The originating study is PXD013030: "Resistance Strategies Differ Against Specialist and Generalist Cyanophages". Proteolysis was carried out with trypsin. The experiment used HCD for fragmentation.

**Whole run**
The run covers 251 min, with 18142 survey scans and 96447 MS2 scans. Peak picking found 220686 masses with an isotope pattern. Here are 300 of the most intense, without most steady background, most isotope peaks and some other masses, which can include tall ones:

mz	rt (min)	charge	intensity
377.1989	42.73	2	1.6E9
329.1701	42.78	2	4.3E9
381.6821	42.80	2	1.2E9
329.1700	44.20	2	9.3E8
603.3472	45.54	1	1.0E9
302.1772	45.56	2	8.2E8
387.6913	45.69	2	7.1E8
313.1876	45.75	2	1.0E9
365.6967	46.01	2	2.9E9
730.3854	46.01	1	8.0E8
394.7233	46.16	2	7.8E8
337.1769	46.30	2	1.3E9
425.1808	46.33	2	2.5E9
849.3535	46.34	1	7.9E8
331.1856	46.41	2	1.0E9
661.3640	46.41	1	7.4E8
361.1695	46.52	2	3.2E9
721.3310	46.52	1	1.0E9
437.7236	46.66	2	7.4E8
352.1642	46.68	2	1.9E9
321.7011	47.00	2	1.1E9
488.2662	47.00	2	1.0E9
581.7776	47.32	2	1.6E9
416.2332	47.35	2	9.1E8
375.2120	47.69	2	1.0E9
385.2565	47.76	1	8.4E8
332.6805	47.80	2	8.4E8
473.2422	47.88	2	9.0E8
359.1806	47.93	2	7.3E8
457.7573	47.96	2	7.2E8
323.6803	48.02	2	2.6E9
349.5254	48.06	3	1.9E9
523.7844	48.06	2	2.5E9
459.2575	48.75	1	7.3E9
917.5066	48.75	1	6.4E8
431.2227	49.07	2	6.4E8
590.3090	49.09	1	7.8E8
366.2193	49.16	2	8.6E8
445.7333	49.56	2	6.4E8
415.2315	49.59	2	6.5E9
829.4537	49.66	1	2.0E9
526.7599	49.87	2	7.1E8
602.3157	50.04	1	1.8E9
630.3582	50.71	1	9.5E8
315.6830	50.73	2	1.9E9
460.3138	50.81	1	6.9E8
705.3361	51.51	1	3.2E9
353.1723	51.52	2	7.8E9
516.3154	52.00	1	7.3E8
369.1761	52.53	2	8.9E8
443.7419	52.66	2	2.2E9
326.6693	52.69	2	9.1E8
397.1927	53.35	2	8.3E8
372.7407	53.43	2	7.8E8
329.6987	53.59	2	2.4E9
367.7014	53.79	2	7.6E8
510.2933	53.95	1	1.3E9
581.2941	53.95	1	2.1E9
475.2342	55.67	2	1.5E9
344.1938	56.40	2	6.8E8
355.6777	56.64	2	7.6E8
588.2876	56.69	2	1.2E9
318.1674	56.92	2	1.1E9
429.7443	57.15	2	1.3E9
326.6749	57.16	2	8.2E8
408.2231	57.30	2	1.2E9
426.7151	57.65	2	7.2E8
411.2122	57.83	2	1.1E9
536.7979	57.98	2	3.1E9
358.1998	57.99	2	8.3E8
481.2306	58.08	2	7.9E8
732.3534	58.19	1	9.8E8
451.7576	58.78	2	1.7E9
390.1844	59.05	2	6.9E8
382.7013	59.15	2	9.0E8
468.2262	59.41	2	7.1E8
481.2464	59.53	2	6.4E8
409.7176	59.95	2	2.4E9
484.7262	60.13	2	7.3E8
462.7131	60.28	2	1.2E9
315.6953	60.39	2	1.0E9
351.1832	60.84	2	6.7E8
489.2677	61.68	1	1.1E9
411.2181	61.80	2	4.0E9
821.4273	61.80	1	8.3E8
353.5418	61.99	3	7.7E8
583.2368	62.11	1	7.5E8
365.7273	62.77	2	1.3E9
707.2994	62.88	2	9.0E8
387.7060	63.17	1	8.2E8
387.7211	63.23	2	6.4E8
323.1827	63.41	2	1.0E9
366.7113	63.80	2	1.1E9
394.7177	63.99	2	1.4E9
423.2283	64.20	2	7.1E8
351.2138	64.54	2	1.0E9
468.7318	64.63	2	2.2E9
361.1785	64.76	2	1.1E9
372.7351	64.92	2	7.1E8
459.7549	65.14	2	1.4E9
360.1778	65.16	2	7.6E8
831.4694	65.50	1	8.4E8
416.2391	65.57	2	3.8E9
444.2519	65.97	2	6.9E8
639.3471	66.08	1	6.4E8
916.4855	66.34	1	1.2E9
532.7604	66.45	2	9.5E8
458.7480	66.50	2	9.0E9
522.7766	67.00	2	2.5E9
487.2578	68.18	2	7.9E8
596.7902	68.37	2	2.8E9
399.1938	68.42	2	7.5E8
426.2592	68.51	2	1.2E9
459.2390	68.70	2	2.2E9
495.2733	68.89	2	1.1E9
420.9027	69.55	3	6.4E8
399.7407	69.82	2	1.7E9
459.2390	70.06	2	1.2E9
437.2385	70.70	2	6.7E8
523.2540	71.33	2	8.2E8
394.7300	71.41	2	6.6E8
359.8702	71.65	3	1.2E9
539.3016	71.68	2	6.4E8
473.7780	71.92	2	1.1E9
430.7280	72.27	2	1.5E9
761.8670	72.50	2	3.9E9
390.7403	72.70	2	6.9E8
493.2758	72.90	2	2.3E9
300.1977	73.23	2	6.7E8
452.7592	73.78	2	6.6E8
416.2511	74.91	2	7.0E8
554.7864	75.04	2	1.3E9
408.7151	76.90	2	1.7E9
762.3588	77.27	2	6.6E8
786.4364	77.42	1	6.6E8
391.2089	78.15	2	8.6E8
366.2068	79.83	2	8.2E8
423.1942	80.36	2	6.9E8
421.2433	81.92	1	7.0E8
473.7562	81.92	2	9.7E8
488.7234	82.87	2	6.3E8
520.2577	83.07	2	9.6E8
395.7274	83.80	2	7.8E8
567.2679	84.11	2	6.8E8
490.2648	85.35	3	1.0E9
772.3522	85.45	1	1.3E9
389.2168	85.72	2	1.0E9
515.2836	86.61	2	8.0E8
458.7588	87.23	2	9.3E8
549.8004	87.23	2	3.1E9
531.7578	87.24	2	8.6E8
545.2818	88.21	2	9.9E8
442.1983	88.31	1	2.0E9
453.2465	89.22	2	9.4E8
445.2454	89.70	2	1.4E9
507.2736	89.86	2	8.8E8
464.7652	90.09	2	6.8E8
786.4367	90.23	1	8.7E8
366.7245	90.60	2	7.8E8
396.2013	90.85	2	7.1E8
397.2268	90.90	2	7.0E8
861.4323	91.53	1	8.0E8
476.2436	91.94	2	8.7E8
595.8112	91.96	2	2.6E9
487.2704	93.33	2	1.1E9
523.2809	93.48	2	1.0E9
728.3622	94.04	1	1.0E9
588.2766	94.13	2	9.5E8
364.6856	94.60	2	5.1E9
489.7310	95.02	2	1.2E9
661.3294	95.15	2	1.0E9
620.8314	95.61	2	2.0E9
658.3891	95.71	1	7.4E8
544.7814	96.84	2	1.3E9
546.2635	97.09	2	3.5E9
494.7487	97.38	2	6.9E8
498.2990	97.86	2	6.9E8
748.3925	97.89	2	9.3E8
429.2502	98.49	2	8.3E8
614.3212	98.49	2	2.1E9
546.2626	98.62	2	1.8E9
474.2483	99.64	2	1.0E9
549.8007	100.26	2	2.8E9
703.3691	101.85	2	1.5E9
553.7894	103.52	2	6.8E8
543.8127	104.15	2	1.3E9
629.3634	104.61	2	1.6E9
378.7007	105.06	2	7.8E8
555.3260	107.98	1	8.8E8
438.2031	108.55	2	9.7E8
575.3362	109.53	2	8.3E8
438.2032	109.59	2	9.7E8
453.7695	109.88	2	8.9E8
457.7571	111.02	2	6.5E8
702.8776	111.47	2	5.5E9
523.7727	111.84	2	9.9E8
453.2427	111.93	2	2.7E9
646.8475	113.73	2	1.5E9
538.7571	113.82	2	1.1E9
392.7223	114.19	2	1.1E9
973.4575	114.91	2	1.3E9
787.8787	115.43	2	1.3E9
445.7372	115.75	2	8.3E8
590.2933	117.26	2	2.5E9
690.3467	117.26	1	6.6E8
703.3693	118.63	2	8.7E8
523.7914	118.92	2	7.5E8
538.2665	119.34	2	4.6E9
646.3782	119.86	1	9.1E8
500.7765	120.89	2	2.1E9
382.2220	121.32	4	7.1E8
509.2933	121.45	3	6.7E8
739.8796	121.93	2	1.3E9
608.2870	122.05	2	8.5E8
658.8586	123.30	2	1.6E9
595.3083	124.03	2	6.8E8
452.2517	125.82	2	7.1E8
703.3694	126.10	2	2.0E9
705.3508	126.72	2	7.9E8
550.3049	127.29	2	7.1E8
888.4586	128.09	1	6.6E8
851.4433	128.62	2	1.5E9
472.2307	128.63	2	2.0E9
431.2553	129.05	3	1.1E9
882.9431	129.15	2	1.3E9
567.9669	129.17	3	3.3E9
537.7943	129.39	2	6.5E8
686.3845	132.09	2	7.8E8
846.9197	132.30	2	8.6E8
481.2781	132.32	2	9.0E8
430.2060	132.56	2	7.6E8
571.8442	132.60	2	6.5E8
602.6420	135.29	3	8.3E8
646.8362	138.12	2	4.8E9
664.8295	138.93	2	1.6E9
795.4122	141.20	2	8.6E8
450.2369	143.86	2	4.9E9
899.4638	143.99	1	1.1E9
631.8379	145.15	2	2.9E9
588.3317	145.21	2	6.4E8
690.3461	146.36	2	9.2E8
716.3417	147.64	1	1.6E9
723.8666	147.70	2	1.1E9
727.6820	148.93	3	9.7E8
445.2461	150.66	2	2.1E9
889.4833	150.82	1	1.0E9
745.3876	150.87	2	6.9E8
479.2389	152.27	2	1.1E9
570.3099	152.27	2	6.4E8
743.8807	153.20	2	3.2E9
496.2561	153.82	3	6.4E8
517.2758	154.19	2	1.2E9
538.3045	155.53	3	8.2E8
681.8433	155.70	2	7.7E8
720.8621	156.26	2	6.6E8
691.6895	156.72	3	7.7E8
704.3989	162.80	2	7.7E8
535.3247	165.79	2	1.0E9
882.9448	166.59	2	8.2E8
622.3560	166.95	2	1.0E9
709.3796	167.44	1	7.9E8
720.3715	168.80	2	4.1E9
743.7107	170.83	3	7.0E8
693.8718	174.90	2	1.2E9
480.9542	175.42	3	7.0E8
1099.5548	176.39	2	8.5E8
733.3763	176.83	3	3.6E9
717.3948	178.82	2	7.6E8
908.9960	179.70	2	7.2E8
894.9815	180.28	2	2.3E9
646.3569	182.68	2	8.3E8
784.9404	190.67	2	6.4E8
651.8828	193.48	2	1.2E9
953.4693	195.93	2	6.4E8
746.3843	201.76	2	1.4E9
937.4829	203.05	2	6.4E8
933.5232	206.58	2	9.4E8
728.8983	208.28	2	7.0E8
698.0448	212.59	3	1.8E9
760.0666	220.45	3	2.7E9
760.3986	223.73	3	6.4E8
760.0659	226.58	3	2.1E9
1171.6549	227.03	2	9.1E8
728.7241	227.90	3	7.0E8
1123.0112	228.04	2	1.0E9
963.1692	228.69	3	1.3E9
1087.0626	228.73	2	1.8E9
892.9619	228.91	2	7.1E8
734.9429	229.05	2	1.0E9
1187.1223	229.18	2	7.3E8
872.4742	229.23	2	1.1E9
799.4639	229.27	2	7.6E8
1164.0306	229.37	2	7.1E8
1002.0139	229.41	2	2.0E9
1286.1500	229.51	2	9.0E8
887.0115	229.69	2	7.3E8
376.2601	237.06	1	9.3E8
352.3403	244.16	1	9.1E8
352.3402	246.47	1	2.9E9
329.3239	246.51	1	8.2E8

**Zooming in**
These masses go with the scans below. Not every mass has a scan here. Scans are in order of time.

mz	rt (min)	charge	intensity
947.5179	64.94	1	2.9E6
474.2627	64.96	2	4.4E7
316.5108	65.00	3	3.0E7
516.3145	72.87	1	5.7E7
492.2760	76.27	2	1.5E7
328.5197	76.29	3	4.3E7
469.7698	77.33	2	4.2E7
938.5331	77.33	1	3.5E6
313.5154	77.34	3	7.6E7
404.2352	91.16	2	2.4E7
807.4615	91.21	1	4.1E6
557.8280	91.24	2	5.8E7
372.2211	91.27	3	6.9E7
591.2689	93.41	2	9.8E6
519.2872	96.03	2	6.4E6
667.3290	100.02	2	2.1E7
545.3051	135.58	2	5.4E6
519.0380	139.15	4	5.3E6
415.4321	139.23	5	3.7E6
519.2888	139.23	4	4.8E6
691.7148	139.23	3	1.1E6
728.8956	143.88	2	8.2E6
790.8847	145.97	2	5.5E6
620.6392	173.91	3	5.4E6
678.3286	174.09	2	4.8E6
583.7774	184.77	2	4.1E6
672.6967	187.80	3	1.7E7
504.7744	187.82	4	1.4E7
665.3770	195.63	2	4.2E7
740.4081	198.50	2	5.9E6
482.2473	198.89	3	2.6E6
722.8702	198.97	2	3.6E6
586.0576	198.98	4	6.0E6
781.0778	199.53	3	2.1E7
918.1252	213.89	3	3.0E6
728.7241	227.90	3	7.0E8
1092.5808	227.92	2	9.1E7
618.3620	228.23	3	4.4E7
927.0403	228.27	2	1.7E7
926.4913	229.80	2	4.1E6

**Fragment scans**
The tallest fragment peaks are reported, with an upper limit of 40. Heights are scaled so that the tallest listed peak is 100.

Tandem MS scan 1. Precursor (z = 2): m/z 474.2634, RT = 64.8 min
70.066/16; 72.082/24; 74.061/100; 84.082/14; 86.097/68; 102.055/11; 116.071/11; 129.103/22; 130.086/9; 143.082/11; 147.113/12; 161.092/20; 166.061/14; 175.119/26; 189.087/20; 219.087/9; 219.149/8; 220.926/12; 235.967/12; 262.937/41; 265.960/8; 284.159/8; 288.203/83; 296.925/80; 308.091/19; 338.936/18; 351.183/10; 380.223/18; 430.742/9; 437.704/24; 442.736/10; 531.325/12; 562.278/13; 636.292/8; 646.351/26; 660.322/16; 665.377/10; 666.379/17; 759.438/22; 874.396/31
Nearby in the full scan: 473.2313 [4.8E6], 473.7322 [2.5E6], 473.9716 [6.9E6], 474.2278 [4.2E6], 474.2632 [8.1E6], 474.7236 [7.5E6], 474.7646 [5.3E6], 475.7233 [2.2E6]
Explained peaks: 74.061 imm(T); 84.082 imm(K-NH3); 86.097 imm(L/I); 161.092 a2; 175.119 y1; 189.087 b2; 284.159 b3-H2O; 288.203 y2; 380.223 y6++; 430.742 y7++; 531.325 y4; 646.351 y5; 660.322 b6; 759.438 y6
Putative peptide: STLDKDLR
ID confidence: high, 99%

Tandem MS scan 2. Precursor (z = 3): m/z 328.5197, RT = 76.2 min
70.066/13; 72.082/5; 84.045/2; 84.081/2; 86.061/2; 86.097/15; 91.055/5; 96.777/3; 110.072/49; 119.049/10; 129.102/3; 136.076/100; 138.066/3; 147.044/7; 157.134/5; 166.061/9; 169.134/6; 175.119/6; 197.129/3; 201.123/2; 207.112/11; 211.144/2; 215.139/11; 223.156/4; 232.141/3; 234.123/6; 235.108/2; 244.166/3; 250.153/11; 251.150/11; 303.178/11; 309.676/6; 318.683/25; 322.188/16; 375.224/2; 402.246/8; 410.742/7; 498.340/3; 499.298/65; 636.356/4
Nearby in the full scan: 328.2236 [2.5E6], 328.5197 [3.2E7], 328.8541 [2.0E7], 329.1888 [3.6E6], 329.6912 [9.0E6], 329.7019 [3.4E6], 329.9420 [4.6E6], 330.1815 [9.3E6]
Explained peaks: 70.066 imm(P); 72.082 imm(V); 86.097 imm(L/I); 110.072 imm(H); 136.076 imm(Y); 169.134 int. PV-CO; 175.119 y1; 197.129 int. PV; 207.112 a2; 223.156 int. IH-CO; 232.141 y2; 234.123 b4-H2O++; 235.108 b2; 250.153 y5++; 251.150 int. IH; 303.178 y3; 318.683 y6++; 322.188 int. AIH; 375.224 y7++; 402.246 y4; 410.742 y8++; 499.298 y5; 636.356 y6
Putative peptide: YAIHPVAGR
ID confidence: high, 99%

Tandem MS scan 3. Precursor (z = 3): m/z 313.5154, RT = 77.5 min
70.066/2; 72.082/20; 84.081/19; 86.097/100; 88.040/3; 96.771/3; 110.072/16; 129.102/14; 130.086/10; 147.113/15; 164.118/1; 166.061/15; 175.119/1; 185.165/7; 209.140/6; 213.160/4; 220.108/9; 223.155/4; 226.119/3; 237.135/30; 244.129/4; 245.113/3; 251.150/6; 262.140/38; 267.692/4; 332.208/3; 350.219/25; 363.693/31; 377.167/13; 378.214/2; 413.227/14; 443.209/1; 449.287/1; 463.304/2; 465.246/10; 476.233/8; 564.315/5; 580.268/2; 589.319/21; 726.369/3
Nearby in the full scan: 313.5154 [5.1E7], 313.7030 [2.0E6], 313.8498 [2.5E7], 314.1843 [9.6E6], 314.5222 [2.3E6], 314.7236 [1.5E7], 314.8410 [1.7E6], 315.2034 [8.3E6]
Explained peaks: 72.082 imm(V); 84.081 imm(K-NH3); 86.097 imm(L/I); 88.040 imm(D); 110.072 imm(H); 129.102 y1-H2O; 130.086 y1-NH3; 147.113 y1; 185.165 a2; 209.140 int. VH-CO; 213.160 b2; 223.155 int. HL-CO; 237.135 int. VH; 244.129 y2-H2O; 245.113 y2-NH3; 251.150 int. HL; 262.140 y2; 332.208 b3-H2O; 350.219 b3; 363.693 y6++; 377.167 y3; 413.227 y7++; 449.287 int. VHLV; 463.304 b4; 465.246 int. HLVD; 476.233 y4; 589.319 y5
Putative peptide: LVHLVDDK
ID confidence: high, 99%

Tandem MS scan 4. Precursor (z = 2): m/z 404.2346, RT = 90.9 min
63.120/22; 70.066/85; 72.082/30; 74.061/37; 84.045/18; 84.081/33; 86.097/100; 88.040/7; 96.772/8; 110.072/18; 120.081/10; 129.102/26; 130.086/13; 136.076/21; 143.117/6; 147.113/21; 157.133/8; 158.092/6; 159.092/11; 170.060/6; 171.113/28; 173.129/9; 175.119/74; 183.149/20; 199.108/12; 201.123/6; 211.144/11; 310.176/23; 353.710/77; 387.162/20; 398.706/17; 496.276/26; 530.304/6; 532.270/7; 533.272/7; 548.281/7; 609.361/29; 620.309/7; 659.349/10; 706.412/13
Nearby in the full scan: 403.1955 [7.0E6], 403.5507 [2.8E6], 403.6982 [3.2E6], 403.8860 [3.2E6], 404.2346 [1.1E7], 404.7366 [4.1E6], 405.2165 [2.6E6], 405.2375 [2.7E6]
Explained peaks: 70.066 imm(P); 72.082 imm(V); 74.061 a1; 84.081 imm(K-NH3); 86.097 imm(L/I); 129.102 y1-H2O; 130.086 y1-NH3; 136.076 imm(Y); 147.113 y1; 171.113 a2; 173.129 int. LS-CO; 183.149 int. PL-CO; 199.108 b2; 201.123 int. LS; 211.144 int. PL; 310.176 y2; 353.710 y6++; 496.276 y4; 609.361 y5; 706.412 y6
Putative peptide: TPLSVYK
ID confidence: high, 99%

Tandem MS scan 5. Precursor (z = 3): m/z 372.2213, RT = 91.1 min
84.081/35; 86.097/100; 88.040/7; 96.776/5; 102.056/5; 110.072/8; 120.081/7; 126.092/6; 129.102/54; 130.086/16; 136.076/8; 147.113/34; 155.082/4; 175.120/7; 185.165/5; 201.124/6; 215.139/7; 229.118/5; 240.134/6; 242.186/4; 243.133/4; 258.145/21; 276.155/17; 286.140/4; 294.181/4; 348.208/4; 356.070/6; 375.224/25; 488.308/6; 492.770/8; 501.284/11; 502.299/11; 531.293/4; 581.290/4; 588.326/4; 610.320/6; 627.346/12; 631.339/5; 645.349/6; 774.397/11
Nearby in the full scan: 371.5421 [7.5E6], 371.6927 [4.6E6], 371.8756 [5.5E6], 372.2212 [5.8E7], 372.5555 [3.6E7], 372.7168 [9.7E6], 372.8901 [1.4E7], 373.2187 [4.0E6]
Explained peaks: 84.081 imm(K-NH3); 86.097 imm(L/I); 88.040 imm(D); 102.056 imm(E); 129.102 y1-H2O; 130.086 y1-NH3; 147.113 y1; 201.124 int. VE-CO; 229.118 int. VE; 242.186 b2; 258.145 y2-H2O; 276.155 y2; 375.224 y3; 488.308 y4; 492.770 y9-NH3++; 501.284 y9++; 610.320 b6-NH3; 627.346 b6; 774.397 y7
Putative peptide: IKVGDNLVEK
ID confidence: high, 99%

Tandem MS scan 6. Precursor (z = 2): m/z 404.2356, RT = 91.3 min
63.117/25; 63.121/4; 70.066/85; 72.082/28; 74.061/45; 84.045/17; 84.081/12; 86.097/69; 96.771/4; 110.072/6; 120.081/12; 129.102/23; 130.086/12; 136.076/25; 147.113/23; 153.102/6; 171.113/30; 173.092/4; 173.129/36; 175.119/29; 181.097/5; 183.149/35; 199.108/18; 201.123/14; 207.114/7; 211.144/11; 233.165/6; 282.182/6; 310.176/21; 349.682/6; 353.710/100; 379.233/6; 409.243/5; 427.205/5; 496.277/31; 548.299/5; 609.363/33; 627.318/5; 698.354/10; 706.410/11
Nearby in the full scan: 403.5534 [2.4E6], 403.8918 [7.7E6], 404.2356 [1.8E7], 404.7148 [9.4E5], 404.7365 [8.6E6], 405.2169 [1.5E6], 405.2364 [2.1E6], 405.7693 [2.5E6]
The same precursor as scan 4 and at about the same time. Recurring here: scan 4's b2, y1, y2, y4, y5, y6 and y6++.
Explained peaks: 70.066 imm(P); 72.082 imm(V); 74.061 a1; 84.081 imm(K-NH3); 86.097 imm(L/I); 129.102 y1-H2O; 130.086 y1-NH3; 136.076 imm(Y); 147.113 y1; 171.113 a2; 173.129 int. LS-CO; 181.097 b2-H2O; 183.149 int. PL-CO; 199.108 b2; 201.123 int. LS; 211.144 int. PL; 310.176 y2; 353.710 y6++; 409.243 y3; 496.277 y4; 609.363 y5; 706.410 y6
Putative peptide: TPLSVYK
ID confidence: high, 99%

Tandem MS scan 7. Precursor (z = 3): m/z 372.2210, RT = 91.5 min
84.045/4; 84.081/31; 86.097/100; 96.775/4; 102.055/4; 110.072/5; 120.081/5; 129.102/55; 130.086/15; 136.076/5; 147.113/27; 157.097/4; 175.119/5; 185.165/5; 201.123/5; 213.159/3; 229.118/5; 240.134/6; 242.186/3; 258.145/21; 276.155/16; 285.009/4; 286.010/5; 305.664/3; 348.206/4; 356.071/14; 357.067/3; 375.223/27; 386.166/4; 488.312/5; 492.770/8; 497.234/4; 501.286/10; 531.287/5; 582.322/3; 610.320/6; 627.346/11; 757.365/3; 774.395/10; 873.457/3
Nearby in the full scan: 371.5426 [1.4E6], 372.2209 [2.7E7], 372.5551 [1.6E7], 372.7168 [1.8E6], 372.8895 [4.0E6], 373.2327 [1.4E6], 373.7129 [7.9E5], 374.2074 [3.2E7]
Same precursor as scan 5 and at about the same time. The peaks in common include that scan's b2, b6, y1, y2, y3, y4, y7 and y9++.
Explained peaks: 84.045 imm(E-H2O); 84.081 imm(K-NH3); 86.097 imm(L/I); 102.055 imm(E); 129.102 y1-H2O; 130.086 y1-NH3; 147.113 y1; 157.097 int. VG; 185.165 int. LV-CO; 201.123 int. VE-CO; 213.159 int. LV; 229.118 int. VE; 242.186 b2; 258.145 y2-H2O; 276.155 y2; 305.664 b6-NH3++; 375.223 y3; 386.166 int. VGDN; 488.312 y4; 492.770 y9-NH3++; 501.286 y9++; 610.320 b6-NH3; 627.346 b6; 757.365 y7-NH3; 774.395 y7; 873.457 y8
Putative peptide: IKVGDNLVEK
ID confidence: high, 99%

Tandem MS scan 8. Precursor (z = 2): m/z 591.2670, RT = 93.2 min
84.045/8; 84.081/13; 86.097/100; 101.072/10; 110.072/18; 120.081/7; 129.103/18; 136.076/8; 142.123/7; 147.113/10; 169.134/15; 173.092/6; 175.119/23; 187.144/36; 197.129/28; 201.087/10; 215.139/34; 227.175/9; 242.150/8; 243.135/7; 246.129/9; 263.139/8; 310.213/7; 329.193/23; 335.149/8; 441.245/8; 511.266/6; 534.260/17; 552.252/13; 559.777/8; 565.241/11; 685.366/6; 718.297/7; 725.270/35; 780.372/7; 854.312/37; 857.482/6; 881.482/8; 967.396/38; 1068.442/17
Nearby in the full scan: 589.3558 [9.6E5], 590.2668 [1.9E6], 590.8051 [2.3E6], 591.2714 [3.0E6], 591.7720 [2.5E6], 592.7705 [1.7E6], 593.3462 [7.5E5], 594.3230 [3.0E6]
Explained peaks: 84.045 imm(E-H2O); 86.097 imm(L/I); 175.119 y1; 187.144 a2; 197.129 b2-H2O; 215.139 b2; 243.135 int. LE; 310.213 b3-H2O; 335.149 y2; 565.241 y4; 725.270 y5; 854.312 y6; 967.396 y7; 1068.442 y8
Putative peptide: ITLEC[Carbamidomethyl]TEC[Carbamidomethyl]R
ID confidence: high, 99%

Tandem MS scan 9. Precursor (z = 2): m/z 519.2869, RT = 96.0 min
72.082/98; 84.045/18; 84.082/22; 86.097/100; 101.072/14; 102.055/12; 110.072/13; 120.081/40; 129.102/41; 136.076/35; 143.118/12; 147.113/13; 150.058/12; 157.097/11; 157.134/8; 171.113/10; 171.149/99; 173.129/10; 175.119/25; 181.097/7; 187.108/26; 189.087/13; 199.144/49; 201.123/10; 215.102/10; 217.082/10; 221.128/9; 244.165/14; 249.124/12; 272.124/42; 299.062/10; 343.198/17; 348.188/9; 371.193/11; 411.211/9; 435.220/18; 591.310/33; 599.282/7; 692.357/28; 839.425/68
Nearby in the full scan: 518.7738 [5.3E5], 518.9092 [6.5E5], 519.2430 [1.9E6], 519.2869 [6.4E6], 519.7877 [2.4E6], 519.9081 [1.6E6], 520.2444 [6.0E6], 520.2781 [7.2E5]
Explained peaks: 72.082 imm(V); 84.082 imm(K-NH3); 120.081 imm(F); 129.102 y1-H2O; 147.113 y1; 157.097 int. GV; 171.149 a2; 187.108 y2-NH3; 199.144 b2; 221.128 int. FT-CO; 249.124 int. FT; 348.188 y4; 411.211 y9-H2O++; 435.220 y5; 591.310 y7; 692.357 y8; 839.425 y9
Putative peptide: VVFTGVSGSGK
ID confidence: high, 99%

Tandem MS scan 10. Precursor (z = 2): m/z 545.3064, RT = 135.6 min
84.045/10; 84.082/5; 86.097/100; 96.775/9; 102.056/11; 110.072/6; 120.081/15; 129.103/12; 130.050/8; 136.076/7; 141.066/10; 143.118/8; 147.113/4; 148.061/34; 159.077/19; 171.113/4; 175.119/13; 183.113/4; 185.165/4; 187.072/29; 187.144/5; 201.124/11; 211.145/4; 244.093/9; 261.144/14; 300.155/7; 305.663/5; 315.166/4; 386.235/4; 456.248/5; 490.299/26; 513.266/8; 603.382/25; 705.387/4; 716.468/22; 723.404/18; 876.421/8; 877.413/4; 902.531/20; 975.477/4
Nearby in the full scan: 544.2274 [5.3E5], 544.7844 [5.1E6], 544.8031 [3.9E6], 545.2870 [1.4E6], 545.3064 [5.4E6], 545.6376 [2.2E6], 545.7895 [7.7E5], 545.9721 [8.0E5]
Explained peaks: 84.045 imm(E-H2O); 86.097 imm(L/I); 102.056 imm(E); 159.077 a2; 175.119 y1; 187.072 b2; 244.093 b3; 300.155 int. GEL; 490.299 y4; 603.382 y5; 716.468 y6; 902.531 y8
Putative peptide: GEGELITLTR as its M+1 isotope
ID confidence: high, 99%

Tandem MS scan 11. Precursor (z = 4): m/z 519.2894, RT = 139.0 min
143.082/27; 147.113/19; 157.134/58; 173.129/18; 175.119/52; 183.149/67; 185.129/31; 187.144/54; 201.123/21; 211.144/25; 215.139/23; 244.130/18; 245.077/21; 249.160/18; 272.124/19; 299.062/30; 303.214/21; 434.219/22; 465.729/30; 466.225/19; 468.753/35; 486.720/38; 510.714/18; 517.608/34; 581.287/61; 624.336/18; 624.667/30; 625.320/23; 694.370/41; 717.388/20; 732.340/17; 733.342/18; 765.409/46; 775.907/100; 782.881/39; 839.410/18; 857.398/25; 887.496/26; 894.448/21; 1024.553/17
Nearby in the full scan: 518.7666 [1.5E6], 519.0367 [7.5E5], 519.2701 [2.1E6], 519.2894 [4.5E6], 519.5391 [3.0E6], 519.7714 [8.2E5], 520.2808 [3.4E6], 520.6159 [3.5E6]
Explained peaks: 157.134 a2; 175.119 y1; 185.129 b2; 303.214 y2; 517.608 y13+++; 717.388 y6; 775.907 y13++; 887.496 y8; 1024.553 y9
Putative peptide: ALQPLPDKWHGLADVEKR as its M+1 isotope
ID confidence: fairly high, 90%

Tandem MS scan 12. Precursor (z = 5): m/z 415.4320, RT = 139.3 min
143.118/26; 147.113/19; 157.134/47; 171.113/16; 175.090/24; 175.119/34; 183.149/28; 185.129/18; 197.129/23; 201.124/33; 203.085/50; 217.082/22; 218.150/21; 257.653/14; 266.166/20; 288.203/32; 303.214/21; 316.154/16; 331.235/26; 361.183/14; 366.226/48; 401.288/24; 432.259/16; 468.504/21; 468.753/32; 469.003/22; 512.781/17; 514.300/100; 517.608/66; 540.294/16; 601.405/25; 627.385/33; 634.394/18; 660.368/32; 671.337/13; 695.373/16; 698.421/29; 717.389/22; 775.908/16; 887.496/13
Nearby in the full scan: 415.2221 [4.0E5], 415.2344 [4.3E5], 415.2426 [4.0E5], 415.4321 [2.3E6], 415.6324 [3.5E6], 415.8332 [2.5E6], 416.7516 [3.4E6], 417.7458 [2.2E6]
Explained peaks: 157.134 a2; 175.119 y1; 185.129 b2; 257.653 y4-NH3++; 266.166 y4++; 303.214 y2; 432.259 y3; 512.781 y9++; 514.300 y4-NH3; 517.608 y13+++; 717.389 y6; 775.908 y13++; 887.496 y8
Putative peptide: ALQPLPDKWHGLADVEKR
ID confidence: high, 99%

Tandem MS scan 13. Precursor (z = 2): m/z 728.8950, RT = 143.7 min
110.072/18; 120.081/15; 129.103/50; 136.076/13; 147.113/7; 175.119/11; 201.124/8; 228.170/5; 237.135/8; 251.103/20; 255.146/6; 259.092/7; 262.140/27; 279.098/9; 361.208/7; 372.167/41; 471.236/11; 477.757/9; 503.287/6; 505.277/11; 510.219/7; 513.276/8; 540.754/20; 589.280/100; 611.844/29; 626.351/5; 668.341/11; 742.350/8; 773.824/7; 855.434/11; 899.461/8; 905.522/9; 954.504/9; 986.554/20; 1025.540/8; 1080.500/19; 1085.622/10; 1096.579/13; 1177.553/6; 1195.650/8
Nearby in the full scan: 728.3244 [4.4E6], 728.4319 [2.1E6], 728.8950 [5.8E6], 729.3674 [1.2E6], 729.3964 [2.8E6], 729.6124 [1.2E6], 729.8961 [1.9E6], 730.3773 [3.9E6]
Explained peaks: 110.072 imm(H); 136.076 imm(Y); 228.170 int. VK; 237.135 int. HV; 262.140 y2; 361.208 y3; 372.167 b3; 471.236 b4; 477.757 b9++; 503.287 y5; 513.276 b10++; 611.844 y12++; 742.350 b7; 855.434 b8; 954.504 b9; 986.554 y10; 1025.540 b10; 1085.622 y11; 1096.579 b11; 1195.650 b12
Putative peptide: YAHVGDVIVAAVKD
ID confidence: high, 99%

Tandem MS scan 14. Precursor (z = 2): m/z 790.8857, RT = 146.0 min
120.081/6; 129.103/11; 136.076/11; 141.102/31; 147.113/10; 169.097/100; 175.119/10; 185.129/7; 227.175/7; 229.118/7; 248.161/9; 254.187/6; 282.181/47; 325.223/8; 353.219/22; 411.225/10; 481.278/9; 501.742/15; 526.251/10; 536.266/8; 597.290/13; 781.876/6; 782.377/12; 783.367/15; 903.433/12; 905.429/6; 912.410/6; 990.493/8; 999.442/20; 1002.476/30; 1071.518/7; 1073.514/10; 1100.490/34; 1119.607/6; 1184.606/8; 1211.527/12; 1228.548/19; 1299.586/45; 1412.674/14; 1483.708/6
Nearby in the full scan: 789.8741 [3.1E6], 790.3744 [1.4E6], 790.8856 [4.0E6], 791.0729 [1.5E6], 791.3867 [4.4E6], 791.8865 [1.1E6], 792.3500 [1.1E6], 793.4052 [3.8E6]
Explained peaks: 129.103 y1-H2O; 136.076 imm(Y); 141.102 a2; 147.113 y1; 169.097 b2; 185.129 int. AI; 248.161 y2; 254.187 a3; 282.181 b3; 325.223 a4; 353.219 b4; 411.225 y3; 481.278 b5; 526.251 y4; 597.290 y5; 781.876 precursor-H2O++; 782.377 precursor-NH3++; 783.367 y6; 912.410 y7; 999.442 y8; 1100.490 y9; 1211.527 y10-NH3; 1228.548 y10; 1299.586 y11; 1412.674 y12; 1483.708 y13
Putative peptide: PAIAQTSEWADYTK
ID confidence: high, 99%

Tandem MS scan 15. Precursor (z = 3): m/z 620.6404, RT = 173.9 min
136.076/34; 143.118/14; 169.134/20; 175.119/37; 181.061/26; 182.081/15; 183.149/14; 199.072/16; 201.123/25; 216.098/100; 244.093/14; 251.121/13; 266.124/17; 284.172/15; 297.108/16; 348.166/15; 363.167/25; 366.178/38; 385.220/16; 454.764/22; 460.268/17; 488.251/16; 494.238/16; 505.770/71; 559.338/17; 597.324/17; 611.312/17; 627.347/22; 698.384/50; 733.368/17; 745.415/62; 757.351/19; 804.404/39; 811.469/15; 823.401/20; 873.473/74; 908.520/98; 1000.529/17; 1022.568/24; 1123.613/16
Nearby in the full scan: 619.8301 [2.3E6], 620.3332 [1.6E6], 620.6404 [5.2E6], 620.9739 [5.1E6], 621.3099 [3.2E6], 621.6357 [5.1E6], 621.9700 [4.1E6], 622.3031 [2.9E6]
Explained peaks: 199.072 b2-NH3; 216.098 b2; 284.172 y2; 363.167 b3; 385.220 y3; 454.764 y8++; 627.347 y5; 698.384 y6; 811.469 y7; 908.520 y8; 1022.568 y9; 1123.613 y10
Putative peptide: SQFMDQTNPLAELTHK
ID confidence: high, 99%

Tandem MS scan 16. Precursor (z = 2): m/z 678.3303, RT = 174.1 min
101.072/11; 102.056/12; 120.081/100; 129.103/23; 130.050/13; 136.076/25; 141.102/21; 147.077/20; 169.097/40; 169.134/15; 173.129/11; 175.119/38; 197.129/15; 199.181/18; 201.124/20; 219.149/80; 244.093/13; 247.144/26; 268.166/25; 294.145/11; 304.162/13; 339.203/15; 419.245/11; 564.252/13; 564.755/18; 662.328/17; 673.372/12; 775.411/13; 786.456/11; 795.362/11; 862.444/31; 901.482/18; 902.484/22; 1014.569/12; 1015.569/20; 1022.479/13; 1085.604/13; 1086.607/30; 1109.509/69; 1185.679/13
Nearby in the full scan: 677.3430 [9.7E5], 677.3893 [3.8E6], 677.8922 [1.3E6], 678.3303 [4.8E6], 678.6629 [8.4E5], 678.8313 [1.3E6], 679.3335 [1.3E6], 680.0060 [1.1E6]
Explained peaks: 101.072 imm(Q); 120.081 imm(F); 173.129 int. SL-CO; 175.119 y1; 201.124 int. SL; 219.149 a2; 244.093 int. QD; 247.144 b2; 419.245 y3; 662.328 y5; 775.411 y6; 862.444 y7; 1022.479 y8; 1109.509 y9
Putative peptide: FVSC[Carbamidomethyl]SLQDMIR
ID confidence: medium, 75%
Not ruled out: FVSC[Carbamidomethyl]SLQDMLR [very low, 25%]

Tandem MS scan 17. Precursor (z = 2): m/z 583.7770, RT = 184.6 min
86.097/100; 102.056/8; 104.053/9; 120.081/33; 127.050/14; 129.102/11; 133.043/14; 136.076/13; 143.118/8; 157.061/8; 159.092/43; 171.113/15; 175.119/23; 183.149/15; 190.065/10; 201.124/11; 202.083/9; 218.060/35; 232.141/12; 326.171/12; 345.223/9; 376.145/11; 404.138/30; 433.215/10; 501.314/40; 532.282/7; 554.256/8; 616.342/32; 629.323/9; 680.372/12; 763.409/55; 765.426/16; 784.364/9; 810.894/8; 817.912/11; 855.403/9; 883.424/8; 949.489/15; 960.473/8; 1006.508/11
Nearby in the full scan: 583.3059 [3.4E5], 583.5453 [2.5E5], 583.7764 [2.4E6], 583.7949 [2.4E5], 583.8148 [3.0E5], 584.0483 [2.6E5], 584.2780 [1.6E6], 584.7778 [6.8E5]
Explained peaks: 86.097 imm(L/I); 120.081 imm(F); 133.043 a1; 143.118 int. IG-CO; 159.092 imm(W); 171.113 int. IG; 175.119 y1; 190.065 a2; 218.060 b2; 232.141 y2; 345.223 y3; 376.145 a3; 404.138 b3; 501.314 y5; 616.342 y6; 763.409 y7; 949.489 y8; 1006.508 y9
Putative peptide: C[Carbamidomethyl]GWFDGVIGR
ID confidence: high, 99%

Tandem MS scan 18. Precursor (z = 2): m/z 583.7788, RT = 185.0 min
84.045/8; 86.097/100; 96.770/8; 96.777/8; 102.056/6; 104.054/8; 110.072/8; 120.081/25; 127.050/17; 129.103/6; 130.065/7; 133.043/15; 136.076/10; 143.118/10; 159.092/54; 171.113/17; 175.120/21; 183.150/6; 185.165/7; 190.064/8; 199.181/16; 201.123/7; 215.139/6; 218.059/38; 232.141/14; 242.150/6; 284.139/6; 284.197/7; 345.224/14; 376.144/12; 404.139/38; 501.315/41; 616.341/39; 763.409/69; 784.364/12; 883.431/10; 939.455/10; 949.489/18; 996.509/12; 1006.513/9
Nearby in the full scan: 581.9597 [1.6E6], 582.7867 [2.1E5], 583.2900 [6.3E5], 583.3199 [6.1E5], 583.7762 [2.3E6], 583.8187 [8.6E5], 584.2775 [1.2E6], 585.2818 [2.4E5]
Same precursor as scan 17 and at about the same time. The peaks in common include scan 17's y1, y2, y3, y5, y6, y7, y8 and y9.
Explained peaks: 86.097 imm(L/I); 120.081 imm(F); 133.043 a1; 143.118 int. IG-CO; 159.092 imm(W); 171.113 int. IG; 175.120 y1; 190.064 a2; 218.059 b2; 232.141 y2; 345.224 y3; 376.144 a3; 404.139 b3; 501.315 y5; 616.341 y6; 763.409 y7; 949.489 y8; 1006.513 y9
Putative peptide: C[Carbamidomethyl]GWFDGVIGR
ID confidence: high, 99%

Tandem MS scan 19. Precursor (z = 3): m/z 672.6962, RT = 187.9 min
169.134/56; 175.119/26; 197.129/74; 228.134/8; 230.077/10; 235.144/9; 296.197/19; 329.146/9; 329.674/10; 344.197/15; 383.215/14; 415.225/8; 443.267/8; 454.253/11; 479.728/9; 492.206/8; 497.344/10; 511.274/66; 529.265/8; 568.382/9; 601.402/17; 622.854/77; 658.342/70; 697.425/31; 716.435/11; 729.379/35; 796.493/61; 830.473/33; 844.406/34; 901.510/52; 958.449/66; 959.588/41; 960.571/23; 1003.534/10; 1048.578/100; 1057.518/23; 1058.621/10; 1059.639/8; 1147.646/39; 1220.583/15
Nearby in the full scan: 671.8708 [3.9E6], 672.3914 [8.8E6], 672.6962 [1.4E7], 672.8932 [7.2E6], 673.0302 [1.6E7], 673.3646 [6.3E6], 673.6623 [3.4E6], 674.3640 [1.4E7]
Explained peaks: 175.119 y1; 230.077 int. ND; 296.197 b3-NH3; 329.146 int. VND; 329.674 y6++; 383.215 y3; 454.253 y4; 479.728 y9++; 492.206 int. YVND; 497.344 b5; 511.274 y5; 529.265 y10++; 568.382 b6; 658.342 y6; 697.425 b7; 729.379 y7; 796.493 b8; 844.406 y8; 958.449 y9; 1057.518 y10; 1058.621 b10; 1220.583 y11
Putative peptide: KLAALAEVYVNDAFGAAHR
ID confidence: high, 99%

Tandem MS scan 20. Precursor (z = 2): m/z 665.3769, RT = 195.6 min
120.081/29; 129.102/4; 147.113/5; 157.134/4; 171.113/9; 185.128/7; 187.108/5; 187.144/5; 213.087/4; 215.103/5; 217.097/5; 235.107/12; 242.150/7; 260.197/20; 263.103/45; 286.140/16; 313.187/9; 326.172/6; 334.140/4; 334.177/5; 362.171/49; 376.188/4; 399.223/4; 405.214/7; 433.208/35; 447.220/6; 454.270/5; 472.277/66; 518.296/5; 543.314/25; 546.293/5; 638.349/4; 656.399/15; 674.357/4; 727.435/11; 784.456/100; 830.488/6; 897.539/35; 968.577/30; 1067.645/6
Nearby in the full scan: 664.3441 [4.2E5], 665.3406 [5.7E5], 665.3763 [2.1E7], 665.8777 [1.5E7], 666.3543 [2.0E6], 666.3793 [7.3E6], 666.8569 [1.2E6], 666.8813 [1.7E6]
Explained peaks: 120.081 imm(F); 129.102 y1-H2O; 147.113 y1; 157.134 int. AI-CO; 171.113 int. VA; 185.128 int. AI; 187.108 int. DV-CO; 213.087 int. PD; 215.103 int. DV; 235.107 a2; 242.150 int. AIG; 260.197 y2; 263.103 b2; 286.140 int. DVA; 313.187 int. AIGA; 326.172 int. PDL; 334.177 a3; 362.171 b3; 399.223 int. DVAI; 405.214 a4; 433.208 b4; 454.270 y4-H2O; 472.277 y4; 518.296 a5; 543.314 y5; 546.293 b5; 656.399 y6; 674.357 b7; 727.435 y7; 784.456 y8; 897.539 y9; 968.577 y10; 1067.645 y11
Putative peptide: FDVAIGALAPDLK
ID confidence: high, 99%

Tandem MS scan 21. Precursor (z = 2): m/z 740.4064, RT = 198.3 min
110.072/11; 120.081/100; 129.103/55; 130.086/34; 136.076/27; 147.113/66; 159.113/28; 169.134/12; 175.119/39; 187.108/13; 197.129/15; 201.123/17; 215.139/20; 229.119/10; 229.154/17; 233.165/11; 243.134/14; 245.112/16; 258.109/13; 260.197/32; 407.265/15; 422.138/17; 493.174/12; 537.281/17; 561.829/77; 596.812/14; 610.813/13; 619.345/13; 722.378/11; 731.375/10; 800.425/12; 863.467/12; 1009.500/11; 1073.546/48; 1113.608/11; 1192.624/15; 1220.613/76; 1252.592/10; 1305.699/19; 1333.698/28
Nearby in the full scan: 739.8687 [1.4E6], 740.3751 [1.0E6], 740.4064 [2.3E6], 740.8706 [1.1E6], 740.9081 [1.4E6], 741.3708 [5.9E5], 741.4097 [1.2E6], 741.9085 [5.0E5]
Explained peaks: 120.081 imm(F); 129.103 y1-H2O; 130.086 y1-NH3; 147.113 y1; 201.123 int. DI-CO; 215.139 a2; 229.119 int. DI; 243.134 b2; 260.197 y2; 407.265 y3; 537.281 b9++; 561.829 y9++; 610.813 b10++; 619.345 y10++; 1073.546 b9; 1192.624 a10; 1220.613 b10; 1305.699 a11; 1333.698 b11
Putative peptide: LEDIRFPMAFIK
ID confidence: fairly high, 90%

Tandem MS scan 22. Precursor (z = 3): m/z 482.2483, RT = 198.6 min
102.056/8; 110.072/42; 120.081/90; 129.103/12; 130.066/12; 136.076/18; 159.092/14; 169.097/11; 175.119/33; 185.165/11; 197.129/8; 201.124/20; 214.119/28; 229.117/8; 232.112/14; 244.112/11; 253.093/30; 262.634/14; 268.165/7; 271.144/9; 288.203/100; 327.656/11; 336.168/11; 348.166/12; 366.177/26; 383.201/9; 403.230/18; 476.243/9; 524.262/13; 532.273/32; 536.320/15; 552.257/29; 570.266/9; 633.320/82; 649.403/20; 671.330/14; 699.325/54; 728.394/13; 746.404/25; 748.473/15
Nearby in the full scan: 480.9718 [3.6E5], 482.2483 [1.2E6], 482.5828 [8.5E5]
Explained peaks: 102.056 imm(E); 110.072 imm(H); 120.081 imm(F); 159.092 imm(W); 175.119 y1; 201.124 int. DL-CO; 229.117 int. DL; 253.093 b2; 288.203 y2; 348.166 b3-H2O; 366.177 b3; 403.230 y3; 476.243 precursor-H2O+++; 524.262 a4; 532.273 y4; 552.257 b4; 570.266 b9-H2O++; 633.320 y5; 671.330 a5; 699.325 b5; 728.394 y6-H2O; 746.404 y6
Putative peptide: HDLWFLTEDIR
ID confidence: high, 99%

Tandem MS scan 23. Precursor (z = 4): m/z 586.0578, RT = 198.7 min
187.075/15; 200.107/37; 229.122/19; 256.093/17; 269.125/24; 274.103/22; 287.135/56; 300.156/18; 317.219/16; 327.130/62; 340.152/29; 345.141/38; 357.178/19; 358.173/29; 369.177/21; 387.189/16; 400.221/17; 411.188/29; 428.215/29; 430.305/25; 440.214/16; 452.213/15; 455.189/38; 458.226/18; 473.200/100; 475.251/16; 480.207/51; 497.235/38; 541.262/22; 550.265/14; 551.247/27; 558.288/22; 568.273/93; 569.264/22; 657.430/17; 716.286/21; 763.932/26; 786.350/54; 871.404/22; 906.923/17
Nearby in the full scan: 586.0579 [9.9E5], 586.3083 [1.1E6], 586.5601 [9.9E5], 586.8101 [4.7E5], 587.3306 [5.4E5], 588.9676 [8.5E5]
Explained peaks: 274.103 a3; 317.219 y3; 430.305 y4; 657.430 y7; 716.286 b6; 763.932 y15++; 786.350 b14++; 871.404 b16++; 906.923 b17++
Putative peptide: ADDREEVDQ[Deamidated]LRAGDLGAVLGLK
ID confidence: medium, 80%

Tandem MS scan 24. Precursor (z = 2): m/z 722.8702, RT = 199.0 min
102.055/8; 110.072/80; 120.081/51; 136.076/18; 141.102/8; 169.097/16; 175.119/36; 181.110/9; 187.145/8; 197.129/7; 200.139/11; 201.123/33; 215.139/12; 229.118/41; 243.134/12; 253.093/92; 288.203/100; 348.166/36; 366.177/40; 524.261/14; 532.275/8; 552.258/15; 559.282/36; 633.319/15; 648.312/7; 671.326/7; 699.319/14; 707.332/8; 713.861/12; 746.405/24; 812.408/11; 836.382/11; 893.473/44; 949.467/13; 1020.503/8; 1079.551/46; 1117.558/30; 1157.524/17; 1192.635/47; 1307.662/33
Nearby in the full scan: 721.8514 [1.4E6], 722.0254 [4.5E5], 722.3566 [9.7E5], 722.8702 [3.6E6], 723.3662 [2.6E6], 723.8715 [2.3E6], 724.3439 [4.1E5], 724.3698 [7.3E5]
Same neutral mass as scan 22, in a different charge state and at about the same time. The peaks in common include that scan's b3, b4, b5, y1, y2, y4, y5 and y6.
Explained peaks: 102.055 imm(E); 110.072 imm(H); 120.081 imm(F); 175.119 y1; 187.145 int. LT-CO; 197.129 int. LT-H2O; 201.123 int. DL-CO; 215.139 int. LT; 229.118 int. DL; 253.093 b2; 288.203 y2; 348.166 b3-H2O; 366.177 b3; 524.261 a4; 532.275 y4; 552.258 b4; 633.319 y5; 671.326 a5; 699.319 b5; 713.861 precursor-H2O++; 746.405 y6; 812.408 b6; 893.473 y7; 1079.551 y8; 1157.524 b9; 1192.635 y9; 1307.662 y10
Putative peptide: HDLWFLTEDIR
ID confidence: high, 99%

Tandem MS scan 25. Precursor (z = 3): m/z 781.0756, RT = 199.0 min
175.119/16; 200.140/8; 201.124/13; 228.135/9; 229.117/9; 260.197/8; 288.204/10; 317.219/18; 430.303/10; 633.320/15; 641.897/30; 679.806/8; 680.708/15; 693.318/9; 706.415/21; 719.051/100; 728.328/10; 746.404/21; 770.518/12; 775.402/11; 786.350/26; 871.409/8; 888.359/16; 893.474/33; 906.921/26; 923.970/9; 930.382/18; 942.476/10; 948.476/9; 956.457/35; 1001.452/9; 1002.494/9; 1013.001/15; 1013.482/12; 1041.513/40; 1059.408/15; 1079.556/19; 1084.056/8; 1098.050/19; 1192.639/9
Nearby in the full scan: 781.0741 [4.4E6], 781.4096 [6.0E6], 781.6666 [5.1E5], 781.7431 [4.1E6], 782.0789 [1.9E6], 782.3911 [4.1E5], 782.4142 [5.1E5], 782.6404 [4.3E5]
Explained peaks: 201.124 int. EV-CO; 228.135 int. GAV; 229.117 int. EV; 260.197 y2; 317.219 y3; 430.303 y4; 641.897 y13++; 680.708 y19+++; 706.415 y14++; 719.051 y20+++; 770.518 y8; 775.402 precursor-NH3+++; 786.350 b14++; 871.409 b16++; 906.921 b17++; 930.382 b8; 956.457 b18++; 1013.001 b19++; 1041.513 b20++; 1098.050 b21++
Putative peptide: ADDREEVDQ[Deamidated]LRAGDLGAVLGLK
ID confidence: fairly high, 90%

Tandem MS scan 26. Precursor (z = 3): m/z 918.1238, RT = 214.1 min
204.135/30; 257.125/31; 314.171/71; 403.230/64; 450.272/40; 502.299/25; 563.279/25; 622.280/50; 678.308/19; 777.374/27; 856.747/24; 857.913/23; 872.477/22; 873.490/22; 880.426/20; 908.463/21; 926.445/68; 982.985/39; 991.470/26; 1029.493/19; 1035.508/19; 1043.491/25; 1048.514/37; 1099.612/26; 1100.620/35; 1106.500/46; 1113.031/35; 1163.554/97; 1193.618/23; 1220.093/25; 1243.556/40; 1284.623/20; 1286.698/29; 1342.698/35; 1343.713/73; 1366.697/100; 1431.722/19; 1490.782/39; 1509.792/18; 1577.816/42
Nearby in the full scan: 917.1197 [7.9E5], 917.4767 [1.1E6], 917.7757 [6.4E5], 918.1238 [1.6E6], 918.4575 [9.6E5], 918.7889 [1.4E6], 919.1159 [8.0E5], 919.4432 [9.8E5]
Explained peaks: 314.171 b3; 563.279 y5; 622.280 y11++; 678.308 y6; 777.374 y7; 856.747 y23+++; 857.913 y16++; 880.426 y24+++; 926.445 y17++; 982.985 y18++; 991.470 y9; 1048.514 y19++; 1106.500 y10; 1113.031 y20++; 1163.554 y21++; 1220.093 y22++; 1243.556 y11; 1284.623 y23++; 1509.792 b14
Putative peptide: LAEITEMIHTASLVHDDVVDEASTR
ID confidence: high, 99%

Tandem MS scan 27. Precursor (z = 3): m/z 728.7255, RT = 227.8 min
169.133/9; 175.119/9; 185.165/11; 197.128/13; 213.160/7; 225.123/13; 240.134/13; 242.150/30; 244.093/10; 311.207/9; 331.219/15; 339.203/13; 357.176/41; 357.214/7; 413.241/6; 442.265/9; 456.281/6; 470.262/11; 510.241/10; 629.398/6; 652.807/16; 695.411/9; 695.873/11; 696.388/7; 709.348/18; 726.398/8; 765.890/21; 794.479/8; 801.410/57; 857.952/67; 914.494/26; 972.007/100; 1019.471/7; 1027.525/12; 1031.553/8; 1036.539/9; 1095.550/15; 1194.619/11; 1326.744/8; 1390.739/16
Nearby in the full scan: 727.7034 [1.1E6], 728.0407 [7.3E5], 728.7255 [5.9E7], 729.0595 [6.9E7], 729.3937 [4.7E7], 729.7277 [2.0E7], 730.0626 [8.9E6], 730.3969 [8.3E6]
Explained peaks: 175.119 y1; 225.123 b2-NH3; 242.150 b2; 244.093 int. QD; 331.219 y2; 357.176 b3; 413.241 int. DIIA; 442.265 a4; 470.262 b4; 510.241 y8++; 652.807 y11++; 709.348 y12++; 765.890 y13++; 801.410 y14++; 857.952 y15++; 914.494 y16++; 972.007 y17++; 1019.471 y8; 1027.525 y18-NH3++
Putative peptide: LQDIIAILGLDELSEDDRR
ID confidence: high, 99%

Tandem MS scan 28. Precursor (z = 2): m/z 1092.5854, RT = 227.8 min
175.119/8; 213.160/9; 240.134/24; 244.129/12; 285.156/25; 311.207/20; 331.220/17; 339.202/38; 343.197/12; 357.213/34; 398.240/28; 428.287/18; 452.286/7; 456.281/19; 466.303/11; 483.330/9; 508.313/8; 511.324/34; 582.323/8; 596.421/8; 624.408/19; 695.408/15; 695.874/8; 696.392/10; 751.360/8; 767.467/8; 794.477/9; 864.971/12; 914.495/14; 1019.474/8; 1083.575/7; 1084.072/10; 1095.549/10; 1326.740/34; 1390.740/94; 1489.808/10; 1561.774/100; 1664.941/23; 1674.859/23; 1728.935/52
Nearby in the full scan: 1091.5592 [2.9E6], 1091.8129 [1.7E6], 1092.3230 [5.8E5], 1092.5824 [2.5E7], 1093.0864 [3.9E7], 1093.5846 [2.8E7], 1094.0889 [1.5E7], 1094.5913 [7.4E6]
The same neutral mass as scan 27, at another charge and at about the same time. The peaks in common include scan 27's y1, y2, y8 and y16++.
Explained peaks: 175.119 y1; 331.220 y2; 767.467 b7; 914.495 y16++; 1019.474 y8; 1083.575 precursor-H2O++; 1084.072 precursor-NH3++
Putative peptide: LQDIIAILGLDELSEDDRR
ID confidence: fairly high, 85%

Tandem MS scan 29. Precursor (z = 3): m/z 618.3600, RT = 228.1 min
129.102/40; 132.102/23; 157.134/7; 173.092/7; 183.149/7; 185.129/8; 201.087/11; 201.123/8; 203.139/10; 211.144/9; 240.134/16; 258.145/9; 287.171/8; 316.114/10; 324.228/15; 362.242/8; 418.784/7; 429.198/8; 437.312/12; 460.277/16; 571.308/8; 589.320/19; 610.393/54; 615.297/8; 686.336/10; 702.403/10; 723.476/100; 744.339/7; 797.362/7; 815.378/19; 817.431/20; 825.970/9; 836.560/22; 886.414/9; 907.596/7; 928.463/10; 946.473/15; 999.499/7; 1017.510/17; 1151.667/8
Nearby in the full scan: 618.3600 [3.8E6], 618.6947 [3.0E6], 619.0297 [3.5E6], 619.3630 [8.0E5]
Explained peaks: 132.102 y1; 173.092 int. AE-CO; 183.149 int. PL-CO; 185.129 y2-H2O; 201.087 int. AE; 203.139 y2; 211.144 int. PL; 240.134 int. EK-H2O; 258.145 int. EK; 287.171 b3; 316.114 int. AED; 324.228 int. PLL; 362.242 b7++; 418.784 b8++; 429.198 int. IAED; 437.312 int. PLLI; 460.277 y4; 571.308 y5-H2O; 589.320 y5; 610.393 b6; 702.403 y6; 723.476 b7; 817.431 y7; 825.970 b15++; 836.560 b8; 907.596 b9; 928.463 y8-H2O; 946.473 y8; 999.499 y9-H2O; 1017.510 y9; 1151.667 b11
Putative peptide: TGKPLLIIAEDIEKEAL
ID confidence: high, 99%

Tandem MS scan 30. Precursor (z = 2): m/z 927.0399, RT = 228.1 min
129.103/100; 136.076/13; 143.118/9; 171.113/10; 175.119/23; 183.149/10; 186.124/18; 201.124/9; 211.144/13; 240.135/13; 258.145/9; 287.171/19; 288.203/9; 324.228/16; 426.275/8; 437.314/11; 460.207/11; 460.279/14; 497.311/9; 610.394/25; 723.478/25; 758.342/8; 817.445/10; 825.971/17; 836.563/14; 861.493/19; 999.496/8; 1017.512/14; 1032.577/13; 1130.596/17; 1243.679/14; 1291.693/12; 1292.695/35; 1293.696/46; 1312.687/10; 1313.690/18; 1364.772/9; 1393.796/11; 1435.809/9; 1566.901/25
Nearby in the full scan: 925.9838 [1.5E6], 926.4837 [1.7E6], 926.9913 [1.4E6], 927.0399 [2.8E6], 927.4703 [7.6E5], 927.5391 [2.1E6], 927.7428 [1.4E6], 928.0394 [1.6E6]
Same neutral mass as scan 29, at another charge and at about the same time. Shared peaks include that scan's b3, b6, b7, b8, b15++, y4 and y9.
Explained peaks: 287.171 b3; 324.228 int. PLL; 437.314 int. PLLI; 460.279 y4; 497.311 b5; 610.394 b6; 723.478 b7; 825.971 b15++; 836.563 b8; 861.493 b16++; 999.496 y9-H2O; 1017.512 y9; 1130.596 y10; 1243.679 y11; 1393.796 b13; 1566.901 y14
Putative peptide: TGKPLLIIAEDIEKEAL
ID confidence: high, 99%

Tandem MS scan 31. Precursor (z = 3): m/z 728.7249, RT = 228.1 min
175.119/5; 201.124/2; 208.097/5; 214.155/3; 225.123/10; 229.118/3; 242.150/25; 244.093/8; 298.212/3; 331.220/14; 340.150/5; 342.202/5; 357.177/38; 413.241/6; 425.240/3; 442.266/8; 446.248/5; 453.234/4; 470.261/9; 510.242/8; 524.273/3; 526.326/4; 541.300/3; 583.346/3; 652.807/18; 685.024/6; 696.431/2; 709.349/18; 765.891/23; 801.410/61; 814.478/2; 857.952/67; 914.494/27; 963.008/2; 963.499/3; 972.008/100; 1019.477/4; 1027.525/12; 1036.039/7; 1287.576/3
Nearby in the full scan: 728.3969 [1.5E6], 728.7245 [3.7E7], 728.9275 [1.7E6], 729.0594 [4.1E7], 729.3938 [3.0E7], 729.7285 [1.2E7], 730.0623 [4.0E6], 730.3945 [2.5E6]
Same precursor as scan 27 and at about the same time. The peaks in common include that scan's y8++, y11++, y12++, y13++, y14++, y15++, y16++ and y17++.
Explained peaks: 175.119 y1; 201.124 int. LS; 214.155 a2; 225.123 b2-NH3; 229.118 int. DI; 242.150 b2; 244.093 int. QD; 298.212 int. IIA; 331.220 y2; 340.150 b3-NH3; 342.202 int. DII; 357.177 b3; 413.241 int. DIIA; 442.266 a4; 446.248 y3; 453.234 b4-NH3; 470.261 b4; 510.242 y8++; 583.346 b5; 652.807 y11++; 709.349 y12++; 765.891 y13++; 801.410 y14++; 857.952 y15++; 914.494 y16++; 963.008 y17-H2O++; 963.499 y17-NH3++; 972.008 y17++; 1019.477 y8; 1027.525 y18-NH3++; 1036.039 y18++; 1287.576 y11-NH3
Putative peptide: LQDIIAILGLDELSEDDRR
ID confidence: high, 99%

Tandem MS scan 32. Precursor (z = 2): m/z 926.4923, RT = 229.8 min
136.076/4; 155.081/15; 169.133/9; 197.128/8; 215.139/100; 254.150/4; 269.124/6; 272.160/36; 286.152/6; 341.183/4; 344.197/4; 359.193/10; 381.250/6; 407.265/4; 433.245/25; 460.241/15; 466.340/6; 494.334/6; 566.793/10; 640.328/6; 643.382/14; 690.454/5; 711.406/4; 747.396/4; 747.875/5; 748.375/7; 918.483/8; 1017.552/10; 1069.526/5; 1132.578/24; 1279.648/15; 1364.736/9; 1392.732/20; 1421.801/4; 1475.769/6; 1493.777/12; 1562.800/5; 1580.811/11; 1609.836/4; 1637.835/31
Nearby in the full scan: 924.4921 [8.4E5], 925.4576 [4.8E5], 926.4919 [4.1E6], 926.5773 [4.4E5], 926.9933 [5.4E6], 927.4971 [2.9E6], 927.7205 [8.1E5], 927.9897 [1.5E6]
Explained peaks: 155.081 int. GP; 197.128 y2-H2O; 215.139 y2; 254.150 y3-H2O; 269.124 b2-NH3; 272.160 y3; 286.152 b2; 341.183 y4-H2O; 359.193 y4; 460.241 y5; 566.793 b10++; 640.328 b11++; 747.396 b13++; 748.375 b6; 918.483 b8; 1017.552 b9; 1132.578 b10; 1279.648 b11; 1364.736 a12; 1392.732 b12; 1475.769 b13-H2O; 1493.777 b13; 1562.800 b14-H2O; 1580.811 b14; 1609.836 a15; 1637.835 b15
Putative peptide: ERPFFAGLVDFITSGPV
ID confidence: high, 99%

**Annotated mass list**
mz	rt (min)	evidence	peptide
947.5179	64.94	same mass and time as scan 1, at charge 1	STLDKDLR
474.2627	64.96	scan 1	STLDKDLR
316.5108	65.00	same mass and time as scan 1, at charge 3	STLDKDLR
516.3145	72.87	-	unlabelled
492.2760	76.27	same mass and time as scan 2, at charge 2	YAIHPVAGR
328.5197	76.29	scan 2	YAIHPVAGR
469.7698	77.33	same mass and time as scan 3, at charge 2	LVHLVDDK
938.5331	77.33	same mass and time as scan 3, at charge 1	LVHLVDDK
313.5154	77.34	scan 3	LVHLVDDK
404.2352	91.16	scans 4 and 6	TPLSVYK
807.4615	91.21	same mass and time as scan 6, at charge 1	TPLSVYK
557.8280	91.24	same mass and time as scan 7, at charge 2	IKVGDNLVEK
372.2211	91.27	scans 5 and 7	IKVGDNLVEK
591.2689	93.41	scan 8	ITLEC[Carbamidomethyl]TEC[Carbamidomethyl]R
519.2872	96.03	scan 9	VVFTGVSGSGK
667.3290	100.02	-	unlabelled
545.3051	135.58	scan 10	GEGELITLTR as its M+1 isotope
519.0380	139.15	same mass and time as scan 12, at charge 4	ALQPLPDKWHGLADVEKR
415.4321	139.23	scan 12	ALQPLPDKWHGLADVEKR
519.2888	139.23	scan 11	ALQPLPDKWHGLADVEKR as its M+1 isotope
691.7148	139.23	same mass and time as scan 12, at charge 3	ALQPLPDKWHGLADVEKR
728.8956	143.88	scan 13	YAHVGDVIVAAVKD
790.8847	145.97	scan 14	PAIAQTSEWADYTK
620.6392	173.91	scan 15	SQFMDQTNPLAELTHK
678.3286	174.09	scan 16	FVSC[Carbamidomethyl]SLQDMIR (I or L uncertain)
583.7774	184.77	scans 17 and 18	C[Carbamidomethyl]GWFDGVIGR
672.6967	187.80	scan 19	KLAALAEVYVNDAFGAAHR
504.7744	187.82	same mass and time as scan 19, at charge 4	KLAALAEVYVNDAFGAAHR
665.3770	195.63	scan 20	FDVAIGALAPDLK
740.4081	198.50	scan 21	LEDIRFPMAFIK
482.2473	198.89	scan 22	HDLWFLTEDIR
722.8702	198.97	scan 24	HDLWFLTEDIR
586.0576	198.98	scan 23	ADDREEVDQ[Deamidated]LRAGDLGAVLGLK (uncertain)
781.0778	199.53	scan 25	ADDREEVDQ[Deamidated]LRAGDLGAVLGLK
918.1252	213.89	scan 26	LAEITEMIHTASLVHDDVVDEASTR
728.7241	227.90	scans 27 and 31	LQDIIAILGLDELSEDDRR
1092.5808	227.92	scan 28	LQDIIAILGLDELSEDDRR
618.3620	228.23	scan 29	TGKPLLIIAEDIEKEAL
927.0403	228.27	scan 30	TGKPLLIIAEDIEKEAL
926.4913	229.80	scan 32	ERPFFAGLVDFITSGPV